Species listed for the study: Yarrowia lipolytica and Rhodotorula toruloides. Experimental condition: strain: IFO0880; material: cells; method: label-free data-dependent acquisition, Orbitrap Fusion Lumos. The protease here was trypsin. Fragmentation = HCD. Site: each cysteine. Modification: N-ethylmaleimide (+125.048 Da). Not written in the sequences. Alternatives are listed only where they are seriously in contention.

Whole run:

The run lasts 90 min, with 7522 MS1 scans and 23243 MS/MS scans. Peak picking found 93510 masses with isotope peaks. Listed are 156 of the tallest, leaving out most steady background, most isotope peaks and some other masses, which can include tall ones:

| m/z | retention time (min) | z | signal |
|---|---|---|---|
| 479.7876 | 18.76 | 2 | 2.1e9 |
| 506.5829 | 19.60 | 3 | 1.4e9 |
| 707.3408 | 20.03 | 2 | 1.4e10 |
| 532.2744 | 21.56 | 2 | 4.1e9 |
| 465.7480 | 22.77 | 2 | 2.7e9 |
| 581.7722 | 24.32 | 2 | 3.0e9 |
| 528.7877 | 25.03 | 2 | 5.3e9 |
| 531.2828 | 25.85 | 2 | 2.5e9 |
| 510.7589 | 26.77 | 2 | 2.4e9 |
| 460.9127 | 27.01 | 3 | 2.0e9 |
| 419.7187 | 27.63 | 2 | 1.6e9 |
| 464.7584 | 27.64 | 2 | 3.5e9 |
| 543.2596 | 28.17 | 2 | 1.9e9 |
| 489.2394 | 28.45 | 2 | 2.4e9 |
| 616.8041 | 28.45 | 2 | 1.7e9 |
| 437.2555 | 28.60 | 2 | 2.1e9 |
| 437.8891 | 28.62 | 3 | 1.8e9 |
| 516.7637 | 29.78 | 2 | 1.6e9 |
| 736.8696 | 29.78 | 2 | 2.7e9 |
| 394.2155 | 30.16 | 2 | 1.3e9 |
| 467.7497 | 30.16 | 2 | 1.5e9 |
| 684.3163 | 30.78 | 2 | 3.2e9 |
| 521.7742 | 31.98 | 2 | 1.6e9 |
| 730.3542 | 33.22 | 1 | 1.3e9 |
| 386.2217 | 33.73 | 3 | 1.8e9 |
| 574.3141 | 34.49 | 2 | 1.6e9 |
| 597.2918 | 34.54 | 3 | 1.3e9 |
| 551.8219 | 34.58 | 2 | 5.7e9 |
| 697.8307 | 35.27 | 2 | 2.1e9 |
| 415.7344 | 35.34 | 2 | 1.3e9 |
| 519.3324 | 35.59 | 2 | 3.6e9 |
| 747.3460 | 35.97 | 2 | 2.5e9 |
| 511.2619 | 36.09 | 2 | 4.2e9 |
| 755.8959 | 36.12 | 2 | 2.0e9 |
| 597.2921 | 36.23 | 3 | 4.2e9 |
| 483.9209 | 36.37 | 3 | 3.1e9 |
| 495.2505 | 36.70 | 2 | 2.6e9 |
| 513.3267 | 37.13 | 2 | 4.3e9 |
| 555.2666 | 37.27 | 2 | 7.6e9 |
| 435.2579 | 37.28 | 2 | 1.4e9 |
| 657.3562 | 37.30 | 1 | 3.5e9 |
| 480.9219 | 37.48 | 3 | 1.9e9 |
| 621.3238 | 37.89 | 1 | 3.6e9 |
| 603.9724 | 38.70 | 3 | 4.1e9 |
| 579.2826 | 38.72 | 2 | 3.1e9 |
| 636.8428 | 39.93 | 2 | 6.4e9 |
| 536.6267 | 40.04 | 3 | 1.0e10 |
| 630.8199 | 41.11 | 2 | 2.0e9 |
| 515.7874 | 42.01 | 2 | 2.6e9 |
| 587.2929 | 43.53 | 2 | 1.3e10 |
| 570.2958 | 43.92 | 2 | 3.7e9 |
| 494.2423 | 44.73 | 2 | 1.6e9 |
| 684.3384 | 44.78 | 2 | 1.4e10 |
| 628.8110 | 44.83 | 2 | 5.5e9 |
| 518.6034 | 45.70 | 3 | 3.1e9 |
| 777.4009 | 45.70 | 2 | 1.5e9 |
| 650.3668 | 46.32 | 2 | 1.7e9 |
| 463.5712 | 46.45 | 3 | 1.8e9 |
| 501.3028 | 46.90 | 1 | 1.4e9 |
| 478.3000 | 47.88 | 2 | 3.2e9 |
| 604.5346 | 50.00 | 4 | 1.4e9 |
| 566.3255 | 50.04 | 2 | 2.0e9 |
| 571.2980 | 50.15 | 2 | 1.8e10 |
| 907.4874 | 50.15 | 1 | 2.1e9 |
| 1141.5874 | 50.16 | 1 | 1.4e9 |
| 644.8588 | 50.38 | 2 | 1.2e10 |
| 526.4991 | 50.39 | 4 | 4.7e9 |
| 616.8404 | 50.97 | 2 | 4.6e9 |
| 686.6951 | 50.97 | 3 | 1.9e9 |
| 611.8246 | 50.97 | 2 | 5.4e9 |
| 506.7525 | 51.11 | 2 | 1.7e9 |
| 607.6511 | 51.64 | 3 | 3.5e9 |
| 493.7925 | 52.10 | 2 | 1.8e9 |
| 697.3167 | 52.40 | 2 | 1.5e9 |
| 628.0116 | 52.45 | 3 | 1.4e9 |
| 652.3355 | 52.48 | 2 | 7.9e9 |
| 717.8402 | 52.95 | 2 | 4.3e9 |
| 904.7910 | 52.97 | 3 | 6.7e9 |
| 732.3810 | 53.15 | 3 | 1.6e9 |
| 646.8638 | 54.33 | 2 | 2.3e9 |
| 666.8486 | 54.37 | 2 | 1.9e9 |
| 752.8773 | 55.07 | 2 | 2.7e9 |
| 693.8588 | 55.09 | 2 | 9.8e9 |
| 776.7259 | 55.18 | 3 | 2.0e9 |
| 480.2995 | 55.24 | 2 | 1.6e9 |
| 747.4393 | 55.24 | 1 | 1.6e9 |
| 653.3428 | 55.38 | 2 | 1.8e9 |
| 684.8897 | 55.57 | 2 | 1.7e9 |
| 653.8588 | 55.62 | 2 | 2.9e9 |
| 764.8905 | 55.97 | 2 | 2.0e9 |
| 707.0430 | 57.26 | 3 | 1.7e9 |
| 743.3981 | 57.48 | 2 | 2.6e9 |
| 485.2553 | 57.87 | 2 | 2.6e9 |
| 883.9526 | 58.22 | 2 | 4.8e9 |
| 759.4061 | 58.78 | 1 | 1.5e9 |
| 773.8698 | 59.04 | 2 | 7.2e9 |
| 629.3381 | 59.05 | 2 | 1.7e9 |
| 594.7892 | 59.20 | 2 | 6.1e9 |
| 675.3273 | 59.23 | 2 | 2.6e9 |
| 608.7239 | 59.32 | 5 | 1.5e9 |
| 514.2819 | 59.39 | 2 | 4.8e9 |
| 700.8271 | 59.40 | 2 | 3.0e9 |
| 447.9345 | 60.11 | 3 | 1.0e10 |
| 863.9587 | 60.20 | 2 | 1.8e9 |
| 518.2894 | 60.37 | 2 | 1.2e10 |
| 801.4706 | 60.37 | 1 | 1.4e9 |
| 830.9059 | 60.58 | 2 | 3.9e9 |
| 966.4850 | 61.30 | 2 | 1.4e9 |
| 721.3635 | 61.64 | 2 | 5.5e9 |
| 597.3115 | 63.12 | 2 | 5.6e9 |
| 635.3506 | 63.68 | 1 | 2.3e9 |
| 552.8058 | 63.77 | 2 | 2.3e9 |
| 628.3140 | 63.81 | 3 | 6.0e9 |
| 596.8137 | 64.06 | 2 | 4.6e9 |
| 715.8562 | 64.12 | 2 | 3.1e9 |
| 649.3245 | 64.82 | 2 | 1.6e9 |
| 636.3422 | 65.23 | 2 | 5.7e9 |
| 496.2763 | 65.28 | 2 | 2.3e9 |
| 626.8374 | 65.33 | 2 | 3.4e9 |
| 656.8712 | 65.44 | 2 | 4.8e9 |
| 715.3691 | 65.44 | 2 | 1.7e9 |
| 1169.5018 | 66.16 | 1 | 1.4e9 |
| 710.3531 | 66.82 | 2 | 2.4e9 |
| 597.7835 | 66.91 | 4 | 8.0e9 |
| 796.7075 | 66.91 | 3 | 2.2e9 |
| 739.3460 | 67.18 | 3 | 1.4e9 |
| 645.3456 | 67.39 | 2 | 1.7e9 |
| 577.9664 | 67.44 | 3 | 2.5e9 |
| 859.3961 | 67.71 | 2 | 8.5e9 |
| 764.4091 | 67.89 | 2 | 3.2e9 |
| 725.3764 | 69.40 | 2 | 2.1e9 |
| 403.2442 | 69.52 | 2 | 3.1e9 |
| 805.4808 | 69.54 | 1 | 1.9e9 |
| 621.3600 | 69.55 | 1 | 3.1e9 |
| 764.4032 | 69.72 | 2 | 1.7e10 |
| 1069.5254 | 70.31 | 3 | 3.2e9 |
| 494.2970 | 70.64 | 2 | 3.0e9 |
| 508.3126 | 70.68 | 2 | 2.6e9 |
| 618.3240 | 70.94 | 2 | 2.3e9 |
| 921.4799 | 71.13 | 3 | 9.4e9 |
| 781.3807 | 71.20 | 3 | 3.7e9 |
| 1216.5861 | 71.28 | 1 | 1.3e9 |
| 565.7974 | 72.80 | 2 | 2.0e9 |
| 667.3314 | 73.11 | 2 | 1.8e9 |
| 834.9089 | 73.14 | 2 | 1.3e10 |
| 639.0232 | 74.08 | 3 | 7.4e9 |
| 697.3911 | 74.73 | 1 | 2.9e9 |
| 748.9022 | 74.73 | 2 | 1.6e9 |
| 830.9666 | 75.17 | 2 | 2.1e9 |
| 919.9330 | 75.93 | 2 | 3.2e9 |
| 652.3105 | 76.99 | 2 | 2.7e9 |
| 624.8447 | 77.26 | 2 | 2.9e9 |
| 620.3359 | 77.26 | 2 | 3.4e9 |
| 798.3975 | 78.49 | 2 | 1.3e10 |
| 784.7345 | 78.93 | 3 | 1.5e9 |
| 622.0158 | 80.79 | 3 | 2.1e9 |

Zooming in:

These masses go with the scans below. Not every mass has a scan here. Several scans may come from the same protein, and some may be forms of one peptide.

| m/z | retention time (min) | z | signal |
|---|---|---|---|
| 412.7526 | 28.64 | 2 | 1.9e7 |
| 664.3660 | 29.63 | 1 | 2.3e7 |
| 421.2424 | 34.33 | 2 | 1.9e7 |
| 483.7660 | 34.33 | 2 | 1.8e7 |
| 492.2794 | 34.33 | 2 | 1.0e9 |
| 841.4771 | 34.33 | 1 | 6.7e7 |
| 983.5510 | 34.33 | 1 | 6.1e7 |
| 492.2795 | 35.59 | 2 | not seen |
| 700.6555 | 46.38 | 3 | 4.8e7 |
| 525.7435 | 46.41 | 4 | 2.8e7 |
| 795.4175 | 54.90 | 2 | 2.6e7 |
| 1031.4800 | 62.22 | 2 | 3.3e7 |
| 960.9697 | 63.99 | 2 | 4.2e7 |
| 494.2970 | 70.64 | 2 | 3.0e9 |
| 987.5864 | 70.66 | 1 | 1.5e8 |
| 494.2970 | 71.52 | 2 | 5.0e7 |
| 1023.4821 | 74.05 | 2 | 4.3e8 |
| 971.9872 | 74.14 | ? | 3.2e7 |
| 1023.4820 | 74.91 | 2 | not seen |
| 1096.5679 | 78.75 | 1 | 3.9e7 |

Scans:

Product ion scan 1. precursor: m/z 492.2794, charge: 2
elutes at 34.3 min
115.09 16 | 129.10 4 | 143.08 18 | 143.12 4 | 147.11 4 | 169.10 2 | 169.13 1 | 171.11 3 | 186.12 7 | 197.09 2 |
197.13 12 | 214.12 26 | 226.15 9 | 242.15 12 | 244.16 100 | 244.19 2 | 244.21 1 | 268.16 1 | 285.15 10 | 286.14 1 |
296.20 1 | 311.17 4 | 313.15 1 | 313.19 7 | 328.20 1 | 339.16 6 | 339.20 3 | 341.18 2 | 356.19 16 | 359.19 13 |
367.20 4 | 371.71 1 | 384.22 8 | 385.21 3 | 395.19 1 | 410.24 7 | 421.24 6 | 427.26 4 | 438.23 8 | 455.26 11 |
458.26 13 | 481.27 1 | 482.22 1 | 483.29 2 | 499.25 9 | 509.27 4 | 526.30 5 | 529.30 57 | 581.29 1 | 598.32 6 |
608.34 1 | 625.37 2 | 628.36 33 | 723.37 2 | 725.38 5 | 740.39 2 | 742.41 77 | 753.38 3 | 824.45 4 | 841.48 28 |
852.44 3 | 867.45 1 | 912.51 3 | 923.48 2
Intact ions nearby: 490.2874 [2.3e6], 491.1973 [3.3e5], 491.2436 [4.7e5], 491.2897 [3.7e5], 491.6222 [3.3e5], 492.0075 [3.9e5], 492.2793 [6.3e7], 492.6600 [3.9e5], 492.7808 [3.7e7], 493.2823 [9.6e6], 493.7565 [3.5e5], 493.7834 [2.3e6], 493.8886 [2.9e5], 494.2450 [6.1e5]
Likeliest peptide: AAVNVAVDPK 99%
Source protein: Aconitate hydratase, mitochondrial (AAT19DRAFT_11624, A0A2S9ZW40)
Annotated peaks: 115.09 [a(2)], 129.10 [y(1)-18], 143.08 [b(2)], 143.12 [AV-28 internal], 147.11 [y(1)], 171.11 [AV internal], 186.12 [VN-28 internal], 214.12 [VN internal], 226.15 [y(2)-18], 242.15 [b(3)], 244.16 [y(2)], 285.15 [AVN internal], 286.14 [AVD internal], 313.19 [VNV internal], 328.20 [a(4)], 339.16 [b(4)-17], 341.18 [y(3)-18], 356.19 [b(4)], 359.19 [y(3)], 371.71 [y(7)^2], 384.22 [AVNV internal], 385.21 [VAVD internal], 421.24 [y(8)^2], 427.26 [a(5)], 438.23 [b(5)-17], 455.26 [b(5)], 458.26 [y(4)], 509.27 [b(6)-17], 526.30 [b(6)], 529.30 [y(5)], 608.34 [b(7)-17], 625.37 [b(7)], 628.36 [y(6)], 723.37 [b(8)-17], 725.38 [y(7)-17], 740.39 [b(8)], 742.41 [y(7)], 824.45 [y(8)-17], 841.48 [y(8)], 912.51 [y(9)]

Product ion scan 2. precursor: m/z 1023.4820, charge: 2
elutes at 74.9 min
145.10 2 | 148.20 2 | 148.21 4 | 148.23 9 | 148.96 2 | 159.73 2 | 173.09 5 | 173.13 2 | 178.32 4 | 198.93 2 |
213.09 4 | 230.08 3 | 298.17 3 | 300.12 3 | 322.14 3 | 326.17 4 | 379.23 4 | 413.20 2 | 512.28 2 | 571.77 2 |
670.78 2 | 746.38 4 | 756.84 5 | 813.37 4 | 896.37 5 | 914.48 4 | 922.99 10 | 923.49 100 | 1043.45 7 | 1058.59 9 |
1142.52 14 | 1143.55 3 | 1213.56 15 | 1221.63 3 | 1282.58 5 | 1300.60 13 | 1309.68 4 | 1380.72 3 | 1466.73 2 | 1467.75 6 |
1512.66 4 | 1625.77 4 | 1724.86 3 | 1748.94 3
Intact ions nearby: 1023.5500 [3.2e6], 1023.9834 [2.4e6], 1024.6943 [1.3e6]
Likeliest peptide: NDANTATHAFVASPDLVTAM 99%
Source protein: Aconitate hydratase, mitochondrial (AAT19DRAFT_11624, A0A2S9ZW40)
Annotated peaks: 230.08 [b(2)], 300.12 [SPD internal], 322.14 [y(3)], 326.17 [PDL internal], 413.20 [SPDL internal], 571.77 [b(11)^2], 746.38 [y(7)], 756.84 [b(15)^2], 813.37 [b(16)^2], 896.37 [b(9)], 1043.45 [b(10)], 1142.52 [b(11)], 1213.56 [b(12)], 1221.63 [y(12)], 1282.58 [b(13)-18], 1300.60 [b(13)], 1512.66 [b(15)], 1625.77 [b(16)]

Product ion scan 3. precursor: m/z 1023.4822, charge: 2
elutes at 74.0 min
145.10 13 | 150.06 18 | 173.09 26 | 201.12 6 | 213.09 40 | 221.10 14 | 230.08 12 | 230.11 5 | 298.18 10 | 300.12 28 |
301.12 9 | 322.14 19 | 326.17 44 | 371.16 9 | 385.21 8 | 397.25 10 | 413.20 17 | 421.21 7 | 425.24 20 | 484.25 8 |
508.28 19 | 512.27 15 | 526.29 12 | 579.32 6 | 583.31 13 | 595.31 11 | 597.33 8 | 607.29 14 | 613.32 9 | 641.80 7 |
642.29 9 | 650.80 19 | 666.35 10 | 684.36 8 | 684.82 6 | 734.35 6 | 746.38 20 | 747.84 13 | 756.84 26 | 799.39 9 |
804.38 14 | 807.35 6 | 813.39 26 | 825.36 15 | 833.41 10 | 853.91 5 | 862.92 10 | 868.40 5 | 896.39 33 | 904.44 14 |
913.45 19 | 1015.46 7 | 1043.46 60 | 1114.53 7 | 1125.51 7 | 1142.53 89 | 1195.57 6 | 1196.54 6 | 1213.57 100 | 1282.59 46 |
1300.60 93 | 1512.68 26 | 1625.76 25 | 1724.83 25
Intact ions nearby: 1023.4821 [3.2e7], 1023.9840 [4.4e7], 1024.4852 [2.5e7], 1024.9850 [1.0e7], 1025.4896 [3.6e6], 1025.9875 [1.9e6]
Same precursor as scan 2. The peaks in common include scan 2's b(12), b(13), b(15), b(15)^2, b(16), b(16)^2, y(3) and y(7).
Likeliest peptide: NDANTATHAFVASPDLVTAM 99%
Source protein: Aconitate hydratase, mitochondrial (AAT19DRAFT_11624, A0A2S9ZW40)
Annotated peaks: 145.10 [TA-28 internal], 150.06 [y(1)], 173.09 [TA internal], 201.12 [VT internal], 213.09 [PD internal], 221.10 [y(2)], 230.08 [b(2)], 300.12 [SPD internal], 301.12 [b(3)], 322.14 [y(3)], 326.17 [PDL internal], 371.16 [ASPD internal], 413.20 [SPDL internal], 421.21 [y(4)], 425.24 [PDLV internal], 526.29 [PDLVT internal], 597.33 [PDLVTA internal], 607.29 [b(12)^2], 641.80 [b(13)-18^2], 642.29 [b(13)-17^2], 650.80 [b(13)^2], 746.38 [y(7)], 747.84 [b(15)-18^2], 756.84 [b(15)^2], 804.38 [b(16)-18^2], 807.35 [b(8)-18], 813.39 [b(16)^2], 825.36 [b(8)], 833.41 [y(8)], 853.91 [b(17)-18^2], 862.92 [b(17)^2], 896.39 [b(9)], 904.44 [y(9)], 913.45 [b(18)^2], 1015.46 [a(10)], 1043.46 [b(10)], 1114.53 [a(11)], 1125.51 [b(11)-17], 1142.53 [b(11)], 1196.54 [b(12)-17], 1213.57 [b(12)], 1282.59 [b(13)-18], 1300.60 [b(13)], 1512.68 [b(15)], 1625.76 [b(16)], 1724.83 [b(17)]

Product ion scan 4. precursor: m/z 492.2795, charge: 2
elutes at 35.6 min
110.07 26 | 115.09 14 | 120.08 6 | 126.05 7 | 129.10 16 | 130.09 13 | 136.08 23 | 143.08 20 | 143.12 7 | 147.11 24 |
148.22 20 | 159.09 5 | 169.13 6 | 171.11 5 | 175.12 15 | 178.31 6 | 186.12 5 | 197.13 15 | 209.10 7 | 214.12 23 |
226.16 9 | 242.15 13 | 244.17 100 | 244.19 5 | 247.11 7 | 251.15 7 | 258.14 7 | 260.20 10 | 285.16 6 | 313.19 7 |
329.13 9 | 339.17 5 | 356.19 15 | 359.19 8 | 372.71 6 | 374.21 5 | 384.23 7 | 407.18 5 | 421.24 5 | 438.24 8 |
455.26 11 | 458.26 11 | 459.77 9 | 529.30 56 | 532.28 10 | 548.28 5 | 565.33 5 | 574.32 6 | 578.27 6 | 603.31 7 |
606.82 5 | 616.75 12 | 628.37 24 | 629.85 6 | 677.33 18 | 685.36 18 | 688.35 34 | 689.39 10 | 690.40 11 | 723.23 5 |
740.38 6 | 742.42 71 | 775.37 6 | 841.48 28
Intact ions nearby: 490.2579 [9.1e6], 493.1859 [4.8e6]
The same precursor as scan 1. Recurring here: scan 1's y(2), y(3), y(4), y(5), y(6), y(7), y(8) and y(8)^2.
Likeliest peptide: AAVNVAVDPK 99%
Source protein: Aconitate hydratase, mitochondrial (AAT19DRAFT_11624, A0A2S9ZW40)
Annotated peaks: 115.09 [a(2)], 129.10 [y(1)-18], 130.09 [y(1)-17], 143.08 [b(2)], 143.12 [AV-28 internal], 147.11 [y(1)], 171.11 [AV internal], 186.12 [VN-28 internal], 214.12 [VN internal], 226.16 [y(2)-18], 242.15 [b(3)], 244.17 [y(2)], 285.16 [AVN internal], 313.19 [VNV internal], 339.17 [b(4)-17], 356.19 [b(4)], 359.19 [y(3)], 384.23 [AVNV internal], 421.24 [y(8)^2], 438.24 [b(5)-17], 455.26 [b(5)], 458.26 [y(4)], 529.30 [y(5)], 628.37 [y(6)], 742.42 [y(7)], 841.48 [y(8)]

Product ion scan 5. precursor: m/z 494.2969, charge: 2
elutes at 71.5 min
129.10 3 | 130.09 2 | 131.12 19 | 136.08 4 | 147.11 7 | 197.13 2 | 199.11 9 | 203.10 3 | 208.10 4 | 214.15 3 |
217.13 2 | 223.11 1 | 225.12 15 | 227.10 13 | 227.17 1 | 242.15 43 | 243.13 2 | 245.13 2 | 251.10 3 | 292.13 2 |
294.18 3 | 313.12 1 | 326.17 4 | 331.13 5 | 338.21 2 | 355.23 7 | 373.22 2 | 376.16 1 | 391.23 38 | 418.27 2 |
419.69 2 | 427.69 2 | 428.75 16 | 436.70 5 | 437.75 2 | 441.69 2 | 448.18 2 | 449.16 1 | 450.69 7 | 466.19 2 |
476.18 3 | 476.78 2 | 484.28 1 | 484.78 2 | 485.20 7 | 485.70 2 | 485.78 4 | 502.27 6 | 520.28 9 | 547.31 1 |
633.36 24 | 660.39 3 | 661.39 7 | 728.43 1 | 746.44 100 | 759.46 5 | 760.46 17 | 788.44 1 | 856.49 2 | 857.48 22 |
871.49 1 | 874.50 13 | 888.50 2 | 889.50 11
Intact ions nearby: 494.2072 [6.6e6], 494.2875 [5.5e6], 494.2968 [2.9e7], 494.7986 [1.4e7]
Likeliest peptide: LQLLEPFK 99%
Source protein: Aconitate hydratase, mitochondrial (AAT19DRAFT_11624, A0A2S9ZW40)
Annotated peaks: 129.10 [y(1)-18], 130.09 [y(1)-17], 147.11 [y(1)], 199.11 [EP-28 internal], 214.15 [a(2)], 217.13 [PF-28 internal], 225.12 [b(2)-17], 227.10 [EP internal], 227.17 [LL internal], 242.15 [b(2)], 243.13 [LE internal], 245.13 [PF internal], 294.18 [y(2)], 338.21 [b(3)-17], 355.23 [b(3)], 373.22 [y(3)-18], 391.23 [y(3)], 428.75 [y(7)-18^2], 437.75 [y(7)^2], 484.28 [QLLE internal], 485.78 [prec-17^2], 502.27 [y(4)-18], 520.28 [y(4)], 633.36 [y(5)], 728.43 [y(6)-18], 746.44 [y(6)], 856.49 [y(7)-18], 857.48 [y(7)-17], 874.50 [y(7)]

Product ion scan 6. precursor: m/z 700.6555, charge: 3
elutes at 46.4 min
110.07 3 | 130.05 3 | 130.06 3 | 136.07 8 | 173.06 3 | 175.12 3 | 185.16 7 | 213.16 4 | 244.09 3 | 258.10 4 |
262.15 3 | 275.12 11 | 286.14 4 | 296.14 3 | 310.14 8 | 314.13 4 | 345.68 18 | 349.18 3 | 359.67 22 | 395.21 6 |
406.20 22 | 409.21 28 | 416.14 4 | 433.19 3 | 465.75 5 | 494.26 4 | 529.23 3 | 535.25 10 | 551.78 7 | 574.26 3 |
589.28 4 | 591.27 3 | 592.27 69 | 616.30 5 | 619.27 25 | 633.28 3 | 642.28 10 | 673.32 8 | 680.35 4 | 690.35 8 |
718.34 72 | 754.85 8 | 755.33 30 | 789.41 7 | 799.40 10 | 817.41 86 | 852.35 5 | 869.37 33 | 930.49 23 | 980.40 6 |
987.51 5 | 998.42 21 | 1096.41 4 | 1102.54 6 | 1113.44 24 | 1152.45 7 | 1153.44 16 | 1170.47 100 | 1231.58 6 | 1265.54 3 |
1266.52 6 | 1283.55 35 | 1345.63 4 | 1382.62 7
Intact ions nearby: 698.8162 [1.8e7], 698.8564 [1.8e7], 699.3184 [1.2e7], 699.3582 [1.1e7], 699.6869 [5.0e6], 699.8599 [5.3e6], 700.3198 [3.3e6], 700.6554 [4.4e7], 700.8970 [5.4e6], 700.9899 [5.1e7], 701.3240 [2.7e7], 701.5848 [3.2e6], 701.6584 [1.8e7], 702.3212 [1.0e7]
Likeliest peptide: HHTGWVVIGDENYGEGSSR 99%
Source protein: Aconitate hydratase, mitochondrial (AAT19DRAFT_11624, A0A2S9ZW40)
Annotated peaks: 110.07 [imm. H], 136.07 [imm. Y], 173.06 [GD internal], 175.12 [y(1)], 185.16 [VI-28 internal], 213.16 [VI internal], 244.09 [EN internal], 262.15 [y(2)], 275.12 [b(2)], 286.14 [IGD internal], 310.14 [b(5)^2], 349.18 [y(3)], 359.67 [b(6)^2], 406.20 [y(4)], 409.21 [b(7)^2], 416.14 [GDEN internal], 433.19 [b(4)], 465.75 [b(8)^2], 494.26 [b(9)^2], 535.25 [y(5)], 551.78 [b(10)^2], 574.26 [y(6)-18], 591.27 [a(5)], 592.27 [y(6)], 616.30 [b(11)^2], 619.27 [b(5)], 642.28 [y(12)^2], 673.32 [b(12)^2], 690.35 [a(6)], 718.34 [b(6)], 754.85 [b(13)^2], 755.33 [y(7)], 789.41 [a(7)], 799.40 [b(7)-18], 817.41 [b(7)], 852.35 [y(8)-17], 869.37 [y(8)], 930.49 [b(8)], 980.40 [y(9)-18], 987.51 [b(9)], 998.42 [y(9)], 1096.41 [y(10)-17], 1102.54 [b(10)], 1113.44 [y(10)], 1152.45 [y(11)-18], 1153.44 [y(11)-17], 1170.47 [y(11)], 1231.58 [b(11)], 1265.54 [y(12)-18], 1266.52 [y(12)-17], 1283.55 [y(12)], 1345.63 [b(12)], 1382.62 [y(13)]

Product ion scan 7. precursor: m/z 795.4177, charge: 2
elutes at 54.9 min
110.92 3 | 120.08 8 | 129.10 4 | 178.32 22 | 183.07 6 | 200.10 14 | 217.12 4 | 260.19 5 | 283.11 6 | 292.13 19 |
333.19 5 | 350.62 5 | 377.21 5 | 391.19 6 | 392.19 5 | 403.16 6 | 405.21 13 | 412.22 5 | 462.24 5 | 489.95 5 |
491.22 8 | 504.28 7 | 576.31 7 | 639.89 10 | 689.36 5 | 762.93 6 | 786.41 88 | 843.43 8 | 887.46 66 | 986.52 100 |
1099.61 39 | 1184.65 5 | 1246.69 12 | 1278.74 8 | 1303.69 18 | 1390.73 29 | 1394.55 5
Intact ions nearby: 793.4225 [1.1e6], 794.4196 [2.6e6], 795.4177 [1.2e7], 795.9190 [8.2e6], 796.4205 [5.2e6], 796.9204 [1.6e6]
Likeliest peptide: AQSGFIVTPGSEQIR 99%
Source protein: Aconitate hydratase, mitochondrial (AAT19DRAFT_11624, A0A2S9ZW40)
Annotated peaks: 120.08 [imm. F], 183.07 [b(2)-17], 200.10 [b(2)], 292.13 [SGF internal], 405.21 [SGFI internal], 491.22 [b(5)], 689.36 [y(6)], 786.41 [y(7)], 887.46 [y(8)], 986.52 [y(9)], 1099.61 [y(10)], 1246.69 [y(11)], 1303.69 [y(12)], 1390.73 [y(13)]

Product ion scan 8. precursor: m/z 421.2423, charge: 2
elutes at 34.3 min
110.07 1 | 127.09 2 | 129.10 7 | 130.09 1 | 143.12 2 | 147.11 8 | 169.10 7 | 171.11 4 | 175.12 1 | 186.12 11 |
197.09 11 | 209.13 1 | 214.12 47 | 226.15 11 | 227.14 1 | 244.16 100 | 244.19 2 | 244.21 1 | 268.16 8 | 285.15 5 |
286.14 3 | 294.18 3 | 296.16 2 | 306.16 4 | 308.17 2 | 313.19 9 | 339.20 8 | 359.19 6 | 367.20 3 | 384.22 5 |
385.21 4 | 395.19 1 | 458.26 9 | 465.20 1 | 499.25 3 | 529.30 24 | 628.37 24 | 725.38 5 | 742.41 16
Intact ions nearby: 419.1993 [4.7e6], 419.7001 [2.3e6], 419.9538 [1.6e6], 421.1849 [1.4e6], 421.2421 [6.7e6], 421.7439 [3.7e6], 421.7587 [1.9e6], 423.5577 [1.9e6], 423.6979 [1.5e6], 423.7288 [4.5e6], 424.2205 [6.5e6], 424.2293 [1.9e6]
Against scan 1, this peptide measures about 142.07 Da lighter. The two peak together, so the shorter may have broken off the longer in the ion source. Recurring here: that scan's y(1), y(2), y(3), y(4), y(5), y(6) and y(7). Shifted by that mass: that scan's b(4) to 214.12 (b(2) here), b(5) to 313.19 (b(3) here), b(6) to 384.22 (b(4) here).
Likeliest peptide: VNVAVDPK 99%
Source protein: Aconitate hydratase, mitochondrial (AAT19DRAFT_11624, A0A2S9ZW40)
Annotated peaks: 129.10 [y(1)-18], 130.09 [y(1)-17], 143.12 [VA-28 internal], 147.11 [y(1)], 171.11 [VA internal], 186.12 [a(2)], 197.09 [b(2)-17], 214.12 [b(2)], 226.15 [y(2)-18], 227.14 [y(2)-17], 244.16 [y(2)], 285.15 [NVA internal], 286.14 [AVD internal], 296.16 [b(3)-17], 313.19 [b(3)], 359.19 [y(3)], 367.20 [b(4)-17], 384.22 [b(4)], 385.21 [VAVD internal], 458.26 [y(4)], 529.30 [y(5)], 628.37 [y(6)], 725.38 [y(7)-17], 742.41 [y(7)]

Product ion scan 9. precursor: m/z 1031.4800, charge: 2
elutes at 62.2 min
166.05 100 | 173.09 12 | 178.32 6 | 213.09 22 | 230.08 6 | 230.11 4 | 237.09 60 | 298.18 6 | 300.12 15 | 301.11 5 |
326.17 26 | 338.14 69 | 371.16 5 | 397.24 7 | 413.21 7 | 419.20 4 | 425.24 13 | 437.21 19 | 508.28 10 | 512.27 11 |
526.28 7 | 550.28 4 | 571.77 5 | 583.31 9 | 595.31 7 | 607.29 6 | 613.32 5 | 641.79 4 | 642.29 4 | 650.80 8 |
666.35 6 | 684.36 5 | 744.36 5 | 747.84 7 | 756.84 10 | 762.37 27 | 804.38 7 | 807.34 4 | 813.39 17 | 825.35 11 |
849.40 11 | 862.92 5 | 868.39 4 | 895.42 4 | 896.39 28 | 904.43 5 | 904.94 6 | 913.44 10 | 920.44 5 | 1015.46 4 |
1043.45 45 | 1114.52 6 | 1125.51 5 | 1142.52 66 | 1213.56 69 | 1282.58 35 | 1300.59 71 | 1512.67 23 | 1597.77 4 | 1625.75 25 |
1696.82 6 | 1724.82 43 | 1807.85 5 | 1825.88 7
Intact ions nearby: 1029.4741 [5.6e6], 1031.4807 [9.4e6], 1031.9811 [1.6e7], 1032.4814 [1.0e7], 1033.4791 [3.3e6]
Compared with scan 3, the neutral mass is about 16.00 Da heavier. The peaks in common include that scan's b(13)^2, b(15), b(15)^2, b(16), b(16)^2, b(17), b(17)^2 and b(18)^2. Moved by the same mass: that scan's y(1) to 166.05, y(2) to 237.09, y(3) to 338.14, y(4) to 437.21, y(7) to 762.37.
Likeliest peptide: NDANTATHAFVASPDLVTAM[Oxidation] 99%
Source protein: Aconitate hydratase, mitochondrial (AAT19DRAFT_11624, A0A2S9ZW40)
Annotated peaks: 166.05 [y(1)], 173.09 [y(2)-64], 213.09 [PD internal], 230.08 [b(2)], 237.09 [y(2)], 300.12 [SPD internal], 301.11 [b(3)], 326.17 [PDL internal], 338.14 [y(3)], 371.16 [ASPD internal], 413.21 [SPDL internal], 419.20 [y(4)-18], 425.24 [PDLV internal], 437.21 [y(4)], 526.28 [PDLVT internal], 571.77 [b(11)^2], 607.29 [b(12)^2], 641.79 [b(13)-18^2], 642.29 [b(13)-18^2 13C], 650.80 [b(13)^2], 744.36 [y(7)-18], 747.84 [b(15)-18^2], 756.84 [b(15)^2], 762.37 [y(7)], 804.38 [b(16)-18^2], 807.34 [b(8)-18], 813.39 [b(16)^2], 825.35 [b(8)], 849.40 [y(8)], 862.92 [b(17)^2], 868.39 [a(9)], 896.39 [b(9)], 904.43 [b(18)-18^2], 904.94 [b(18)-18^2 13C], 913.44 [b(18)^2], 920.44 [y(9)], 1015.46 [a(10)], 1043.45 [b(10)], 1114.52 [a(11)], 1125.51 [b(11)-17], 1142.52 [b(11)], 1213.56 [b(12)], 1282.58 [b(13)-18], 1300.59 [b(13)], 1512.67 [b(15)], 1597.77 [a(16)], 1625.75 [b(16)], 1724.82 [b(17)], 1807.85 [b(18)-18], 1825.88 [b(18)]

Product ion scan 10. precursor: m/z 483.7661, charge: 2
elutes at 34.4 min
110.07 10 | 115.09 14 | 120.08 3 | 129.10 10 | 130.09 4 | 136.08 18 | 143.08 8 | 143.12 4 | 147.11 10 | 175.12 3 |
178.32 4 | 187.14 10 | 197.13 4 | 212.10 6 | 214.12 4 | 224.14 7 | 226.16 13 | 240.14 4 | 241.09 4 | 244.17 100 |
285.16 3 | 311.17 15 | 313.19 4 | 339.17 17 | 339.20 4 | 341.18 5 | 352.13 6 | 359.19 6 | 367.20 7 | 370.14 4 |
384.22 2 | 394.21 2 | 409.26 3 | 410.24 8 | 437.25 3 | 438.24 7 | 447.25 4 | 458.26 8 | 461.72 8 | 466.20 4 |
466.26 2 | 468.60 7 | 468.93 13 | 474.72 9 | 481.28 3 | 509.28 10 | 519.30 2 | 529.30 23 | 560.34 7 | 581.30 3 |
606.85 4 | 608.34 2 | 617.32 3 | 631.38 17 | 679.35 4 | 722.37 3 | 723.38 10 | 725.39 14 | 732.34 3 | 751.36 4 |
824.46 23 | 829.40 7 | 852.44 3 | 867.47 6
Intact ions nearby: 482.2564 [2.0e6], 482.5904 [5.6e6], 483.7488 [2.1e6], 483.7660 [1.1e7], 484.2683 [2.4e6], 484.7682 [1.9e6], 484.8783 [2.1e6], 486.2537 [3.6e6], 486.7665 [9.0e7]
Against scan 1, this peptide measures about 17.03 Da lighter. Recurring here: that scan's b(2), y(1), y(2), y(3), y(4) and y(5). Moved by the same mass: scan 1's b(4) to 339.17, b(5) to 438.24, b(6) to 509.28, b(7) to 608.34, b(8) to 723.38.
Likeliest peptide: AAVN[Ammonia-loss]VAVDPK 75%
Source protein: Aconitate hydratase, mitochondrial (AAT19DRAFT_11624, A0A2S9ZW40), if the peptide is right
Annotated peaks: 115.09 [a(2)], 129.10 [y(1)-18], 130.09 [y(1)-17], 143.08 [b(2)], 147.11 [y(1)], 224.14 [b(3)-18], 226.16 [y(2)-18], 244.17 [y(2)], 311.17 [a(4)], 339.17 [b(4)], 341.18 [y(3)-18], 359.19 [y(3)], 367.20 [AVN[Ammonia-loss]V internal], 410.24 [a(5)], 438.24 [b(5)], 458.26 [y(4)], 481.28 [a(6)], 509.28 [b(6)], 529.30 [y(5)], 608.34 [b(7)], 723.38 [b(8)], 725.39 [y(7)], 824.46 [y(8)]

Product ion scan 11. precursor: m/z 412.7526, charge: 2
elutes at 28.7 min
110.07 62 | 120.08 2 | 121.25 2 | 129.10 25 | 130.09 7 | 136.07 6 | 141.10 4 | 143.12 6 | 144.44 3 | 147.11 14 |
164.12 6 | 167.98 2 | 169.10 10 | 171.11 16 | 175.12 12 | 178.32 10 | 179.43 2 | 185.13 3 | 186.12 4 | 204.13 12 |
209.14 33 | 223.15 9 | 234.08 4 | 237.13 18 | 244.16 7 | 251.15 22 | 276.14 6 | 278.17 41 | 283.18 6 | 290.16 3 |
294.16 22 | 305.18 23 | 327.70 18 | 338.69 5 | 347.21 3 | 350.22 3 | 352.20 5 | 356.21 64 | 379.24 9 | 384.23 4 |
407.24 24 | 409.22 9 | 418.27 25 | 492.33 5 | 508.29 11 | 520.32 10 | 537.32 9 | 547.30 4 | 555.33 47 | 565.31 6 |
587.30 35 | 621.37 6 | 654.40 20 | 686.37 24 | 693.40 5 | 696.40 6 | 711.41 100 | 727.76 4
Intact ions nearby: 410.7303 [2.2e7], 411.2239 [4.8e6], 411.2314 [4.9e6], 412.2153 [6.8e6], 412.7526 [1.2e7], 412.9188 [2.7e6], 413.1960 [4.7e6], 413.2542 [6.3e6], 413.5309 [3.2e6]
Likeliest peptide: IGVHLTGK 99%
Source protein: Aconitate hydratase, mitochondrial (AAT19DRAFT_11624, A0A2S9ZW40)
Annotated peaks: 110.07 [imm. H], 129.10 [y(1)-18], 130.09 [y(1)-17], 143.12 [a(2)], 147.11 [y(1)], 171.11 [b(2)], 186.12 [y(2)-18], 204.13 [y(2)], 209.14 [VH-28 internal], 223.15 [HL-28 internal], 237.13 [VH internal], 251.15 [HL internal], 278.17 [y(5)^2], 294.16 [GVH internal], 305.18 [y(3)], 327.70 [y(6)^2], 347.21 [y(7)-18^2], 350.22 [VHL internal], 352.20 [HLT internal], 356.21 [y(7)^2], 379.24 [a(4)], 407.24 [b(4)], 418.27 [y(4)], 492.33 [a(5)], 520.32 [b(5)], 537.32 [y(5)-18], 555.33 [y(5)], 621.37 [b(6)], 654.40 [y(6)], 693.40 [y(7)-18], 711.41 [y(7)]

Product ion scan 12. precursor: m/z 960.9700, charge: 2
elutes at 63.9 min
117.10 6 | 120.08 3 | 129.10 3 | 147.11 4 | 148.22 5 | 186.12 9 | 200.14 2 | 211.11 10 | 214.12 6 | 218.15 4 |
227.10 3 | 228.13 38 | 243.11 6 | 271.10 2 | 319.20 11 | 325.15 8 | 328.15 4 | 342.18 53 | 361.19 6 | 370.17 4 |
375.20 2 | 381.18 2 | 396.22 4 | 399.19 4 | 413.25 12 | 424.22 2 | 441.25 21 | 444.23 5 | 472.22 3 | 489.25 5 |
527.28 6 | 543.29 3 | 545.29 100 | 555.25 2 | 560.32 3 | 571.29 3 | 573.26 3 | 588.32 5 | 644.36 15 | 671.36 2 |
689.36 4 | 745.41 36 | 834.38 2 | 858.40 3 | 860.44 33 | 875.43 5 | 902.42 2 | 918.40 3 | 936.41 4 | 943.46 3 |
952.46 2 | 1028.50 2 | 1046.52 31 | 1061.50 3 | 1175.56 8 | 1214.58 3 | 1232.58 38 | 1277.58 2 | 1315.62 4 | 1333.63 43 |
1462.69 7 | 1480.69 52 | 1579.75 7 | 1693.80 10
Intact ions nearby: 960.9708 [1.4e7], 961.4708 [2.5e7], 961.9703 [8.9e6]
Likeliest peptide: VQNVFTGEWN[Deamidated]TVPETAK 99%
Source protein: Aconitate hydratase, mitochondrial (AAT19DRAFT_11624, A0A2S9ZW40)
Annotated peaks: 120.08 [imm. F], 129.10 [y(1)-18], 147.11 [y(1)], 186.12 [NV-28 internal], 200.14 [a(2)], 211.11 [b(2)-17], 214.12 [NV internal], 218.15 [y(2)], 227.10 [PE internal], 228.13 [b(2)], 243.11 [QN internal], 319.20 [y(3)], 325.15 [b(3)-17], 328.15 [PET internal], 342.18 [b(3)], 361.19 [NVF internal], 399.19 [PETA internal], 413.25 [a(4)], 424.22 [b(4)-17], 441.25 [b(4)], 489.25 [QNVF internal], 527.28 [y(5)-18], 545.29 [y(5)], 571.29 [b(5)-17], 588.32 [b(5)], 644.36 [y(6)], 671.36 [b(6)-18], 689.36 [b(6)], 745.41 [y(7)], 858.40 [b(8)-17], 860.44 [y(8)], 875.43 [b(8)], 952.46 [prec-17^2], 1028.50 [y(9)-18], 1046.52 [y(9)], 1061.50 [b(9)], 1175.56 [y(10)], 1214.58 [y(11)-18], 1232.58 [y(11)], 1277.58 [b(11)], 1315.62 [y(12)-18], 1333.63 [y(12)], 1462.69 [y(13)-18], 1480.69 [y(13)], 1579.75 [y(14)], 1693.80 [y(15)]

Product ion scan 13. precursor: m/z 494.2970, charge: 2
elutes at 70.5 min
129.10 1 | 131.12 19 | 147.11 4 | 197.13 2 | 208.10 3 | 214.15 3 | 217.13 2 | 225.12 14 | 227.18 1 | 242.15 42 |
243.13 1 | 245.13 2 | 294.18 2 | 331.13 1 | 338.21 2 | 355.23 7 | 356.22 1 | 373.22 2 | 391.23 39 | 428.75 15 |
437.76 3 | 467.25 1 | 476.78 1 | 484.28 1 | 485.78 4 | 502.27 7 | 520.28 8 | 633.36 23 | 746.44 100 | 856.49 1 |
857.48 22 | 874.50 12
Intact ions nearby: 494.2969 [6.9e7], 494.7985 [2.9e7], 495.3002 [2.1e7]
The same precursor as scan 5. The peaks in common include that scan's y(1), y(2), y(3), y(4), y(5), y(6), y(7) and y(7)^2.
Likeliest peptide: LQLLEPFK 99%
Source protein: Aconitate hydratase, mitochondrial (AAT19DRAFT_11624, A0A2S9ZW40)
Annotated peaks: 129.10 [y(1)-18], 147.11 [y(1)], 214.15 [a(2)], 217.13 [PF-28 internal], 225.12 [b(2)-17], 227.18 [LL internal], 242.15 [b(2)], 243.13 [LE internal], 245.13 [PF internal], 294.18 [y(2)], 338.21 [b(3)-17], 355.23 [b(3)], 356.22 [LLE internal], 373.22 [y(3)-18], 391.23 [y(3)], 428.75 [y(7)-18^2], 437.76 [y(7)^2], 484.28 [QLLE internal], 485.78 [prec-17^2], 502.27 [y(4)-18], 520.28 [y(4)], 633.36 [y(5)], 746.44 [y(6)], 856.49 [y(7)-18], 857.48 [y(7)-17], 874.50 [y(7)]

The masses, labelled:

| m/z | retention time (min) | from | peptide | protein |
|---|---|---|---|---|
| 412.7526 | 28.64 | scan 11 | IGVHLTGK | Aconitate hydratase, mitochondrial (A0A2S9ZW40) |
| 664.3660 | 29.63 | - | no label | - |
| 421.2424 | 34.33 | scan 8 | VNVAVDPK | Aconitate hydratase, mitochondrial (A0A2S9ZW40) |
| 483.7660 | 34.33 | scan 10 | AAVN[Ammonia-loss]VAVDPK (uncertain) | Aconitate hydratase, mitochondrial (A0A2S9ZW40), if the peptide is right |
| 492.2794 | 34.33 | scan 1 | AAVNVAVDPK | Aconitate hydratase, mitochondrial (A0A2S9ZW40) |
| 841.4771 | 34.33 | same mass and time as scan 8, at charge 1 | VNVAVDPK | Aconitate hydratase, mitochondrial (A0A2S9ZW40) |
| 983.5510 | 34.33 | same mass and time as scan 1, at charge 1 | AAVNVAVDPK | Aconitate hydratase, mitochondrial (A0A2S9ZW40) |
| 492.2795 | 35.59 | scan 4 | AAVNVAVDPK | Aconitate hydratase, mitochondrial (A0A2S9ZW40) |
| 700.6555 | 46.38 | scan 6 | HHTGWVVIGDENYGEGSSR | Aconitate hydratase, mitochondrial (A0A2S9ZW40) |
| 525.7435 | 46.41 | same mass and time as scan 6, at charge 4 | HHTGWVVIGDENYGEGSSR | Aconitate hydratase, mitochondrial (A0A2S9ZW40) |
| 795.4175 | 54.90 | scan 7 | AQSGFIVTPGSEQIR | Aconitate hydratase, mitochondrial (A0A2S9ZW40) |
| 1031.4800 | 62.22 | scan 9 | NDANTATHAFVASPDLVTAM[Oxidation] | Aconitate hydratase, mitochondrial (A0A2S9ZW40) |
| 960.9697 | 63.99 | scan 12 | VQNVFTGEWN[Deamidated]TVPETAK | Aconitate hydratase, mitochondrial (A0A2S9ZW40) |
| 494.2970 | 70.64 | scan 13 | LQLLEPFK | Aconitate hydratase, mitochondrial (A0A2S9ZW40) |
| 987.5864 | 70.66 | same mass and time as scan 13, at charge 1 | LQLLEPFK | Aconitate hydratase, mitochondrial (A0A2S9ZW40) |
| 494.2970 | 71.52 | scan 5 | LQLLEPFK | Aconitate hydratase, mitochondrial (A0A2S9ZW40) |
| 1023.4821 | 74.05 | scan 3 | NDANTATHAFVASPDLVTAM | Aconitate hydratase, mitochondrial (A0A2S9ZW40) |
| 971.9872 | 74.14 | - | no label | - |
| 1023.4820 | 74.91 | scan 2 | NDANTATHAFVASPDLVTAM | Aconitate hydratase, mitochondrial (A0A2S9ZW40) |
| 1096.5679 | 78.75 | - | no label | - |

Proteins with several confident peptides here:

- Scans 1, 2, 3, 4, 5, 6, 7, 8, 9, 11, 12 and 13: 8 peptides of Aconitate hydratase, mitochondrial (AAT19DRAFT_11624, A0A2S9ZW40). These scans cover residues 232-239, 412-426, 482-501, 554-563, 567-574, 634-650 and 656-674 of its 783 residues. Scan 10 may belong here too.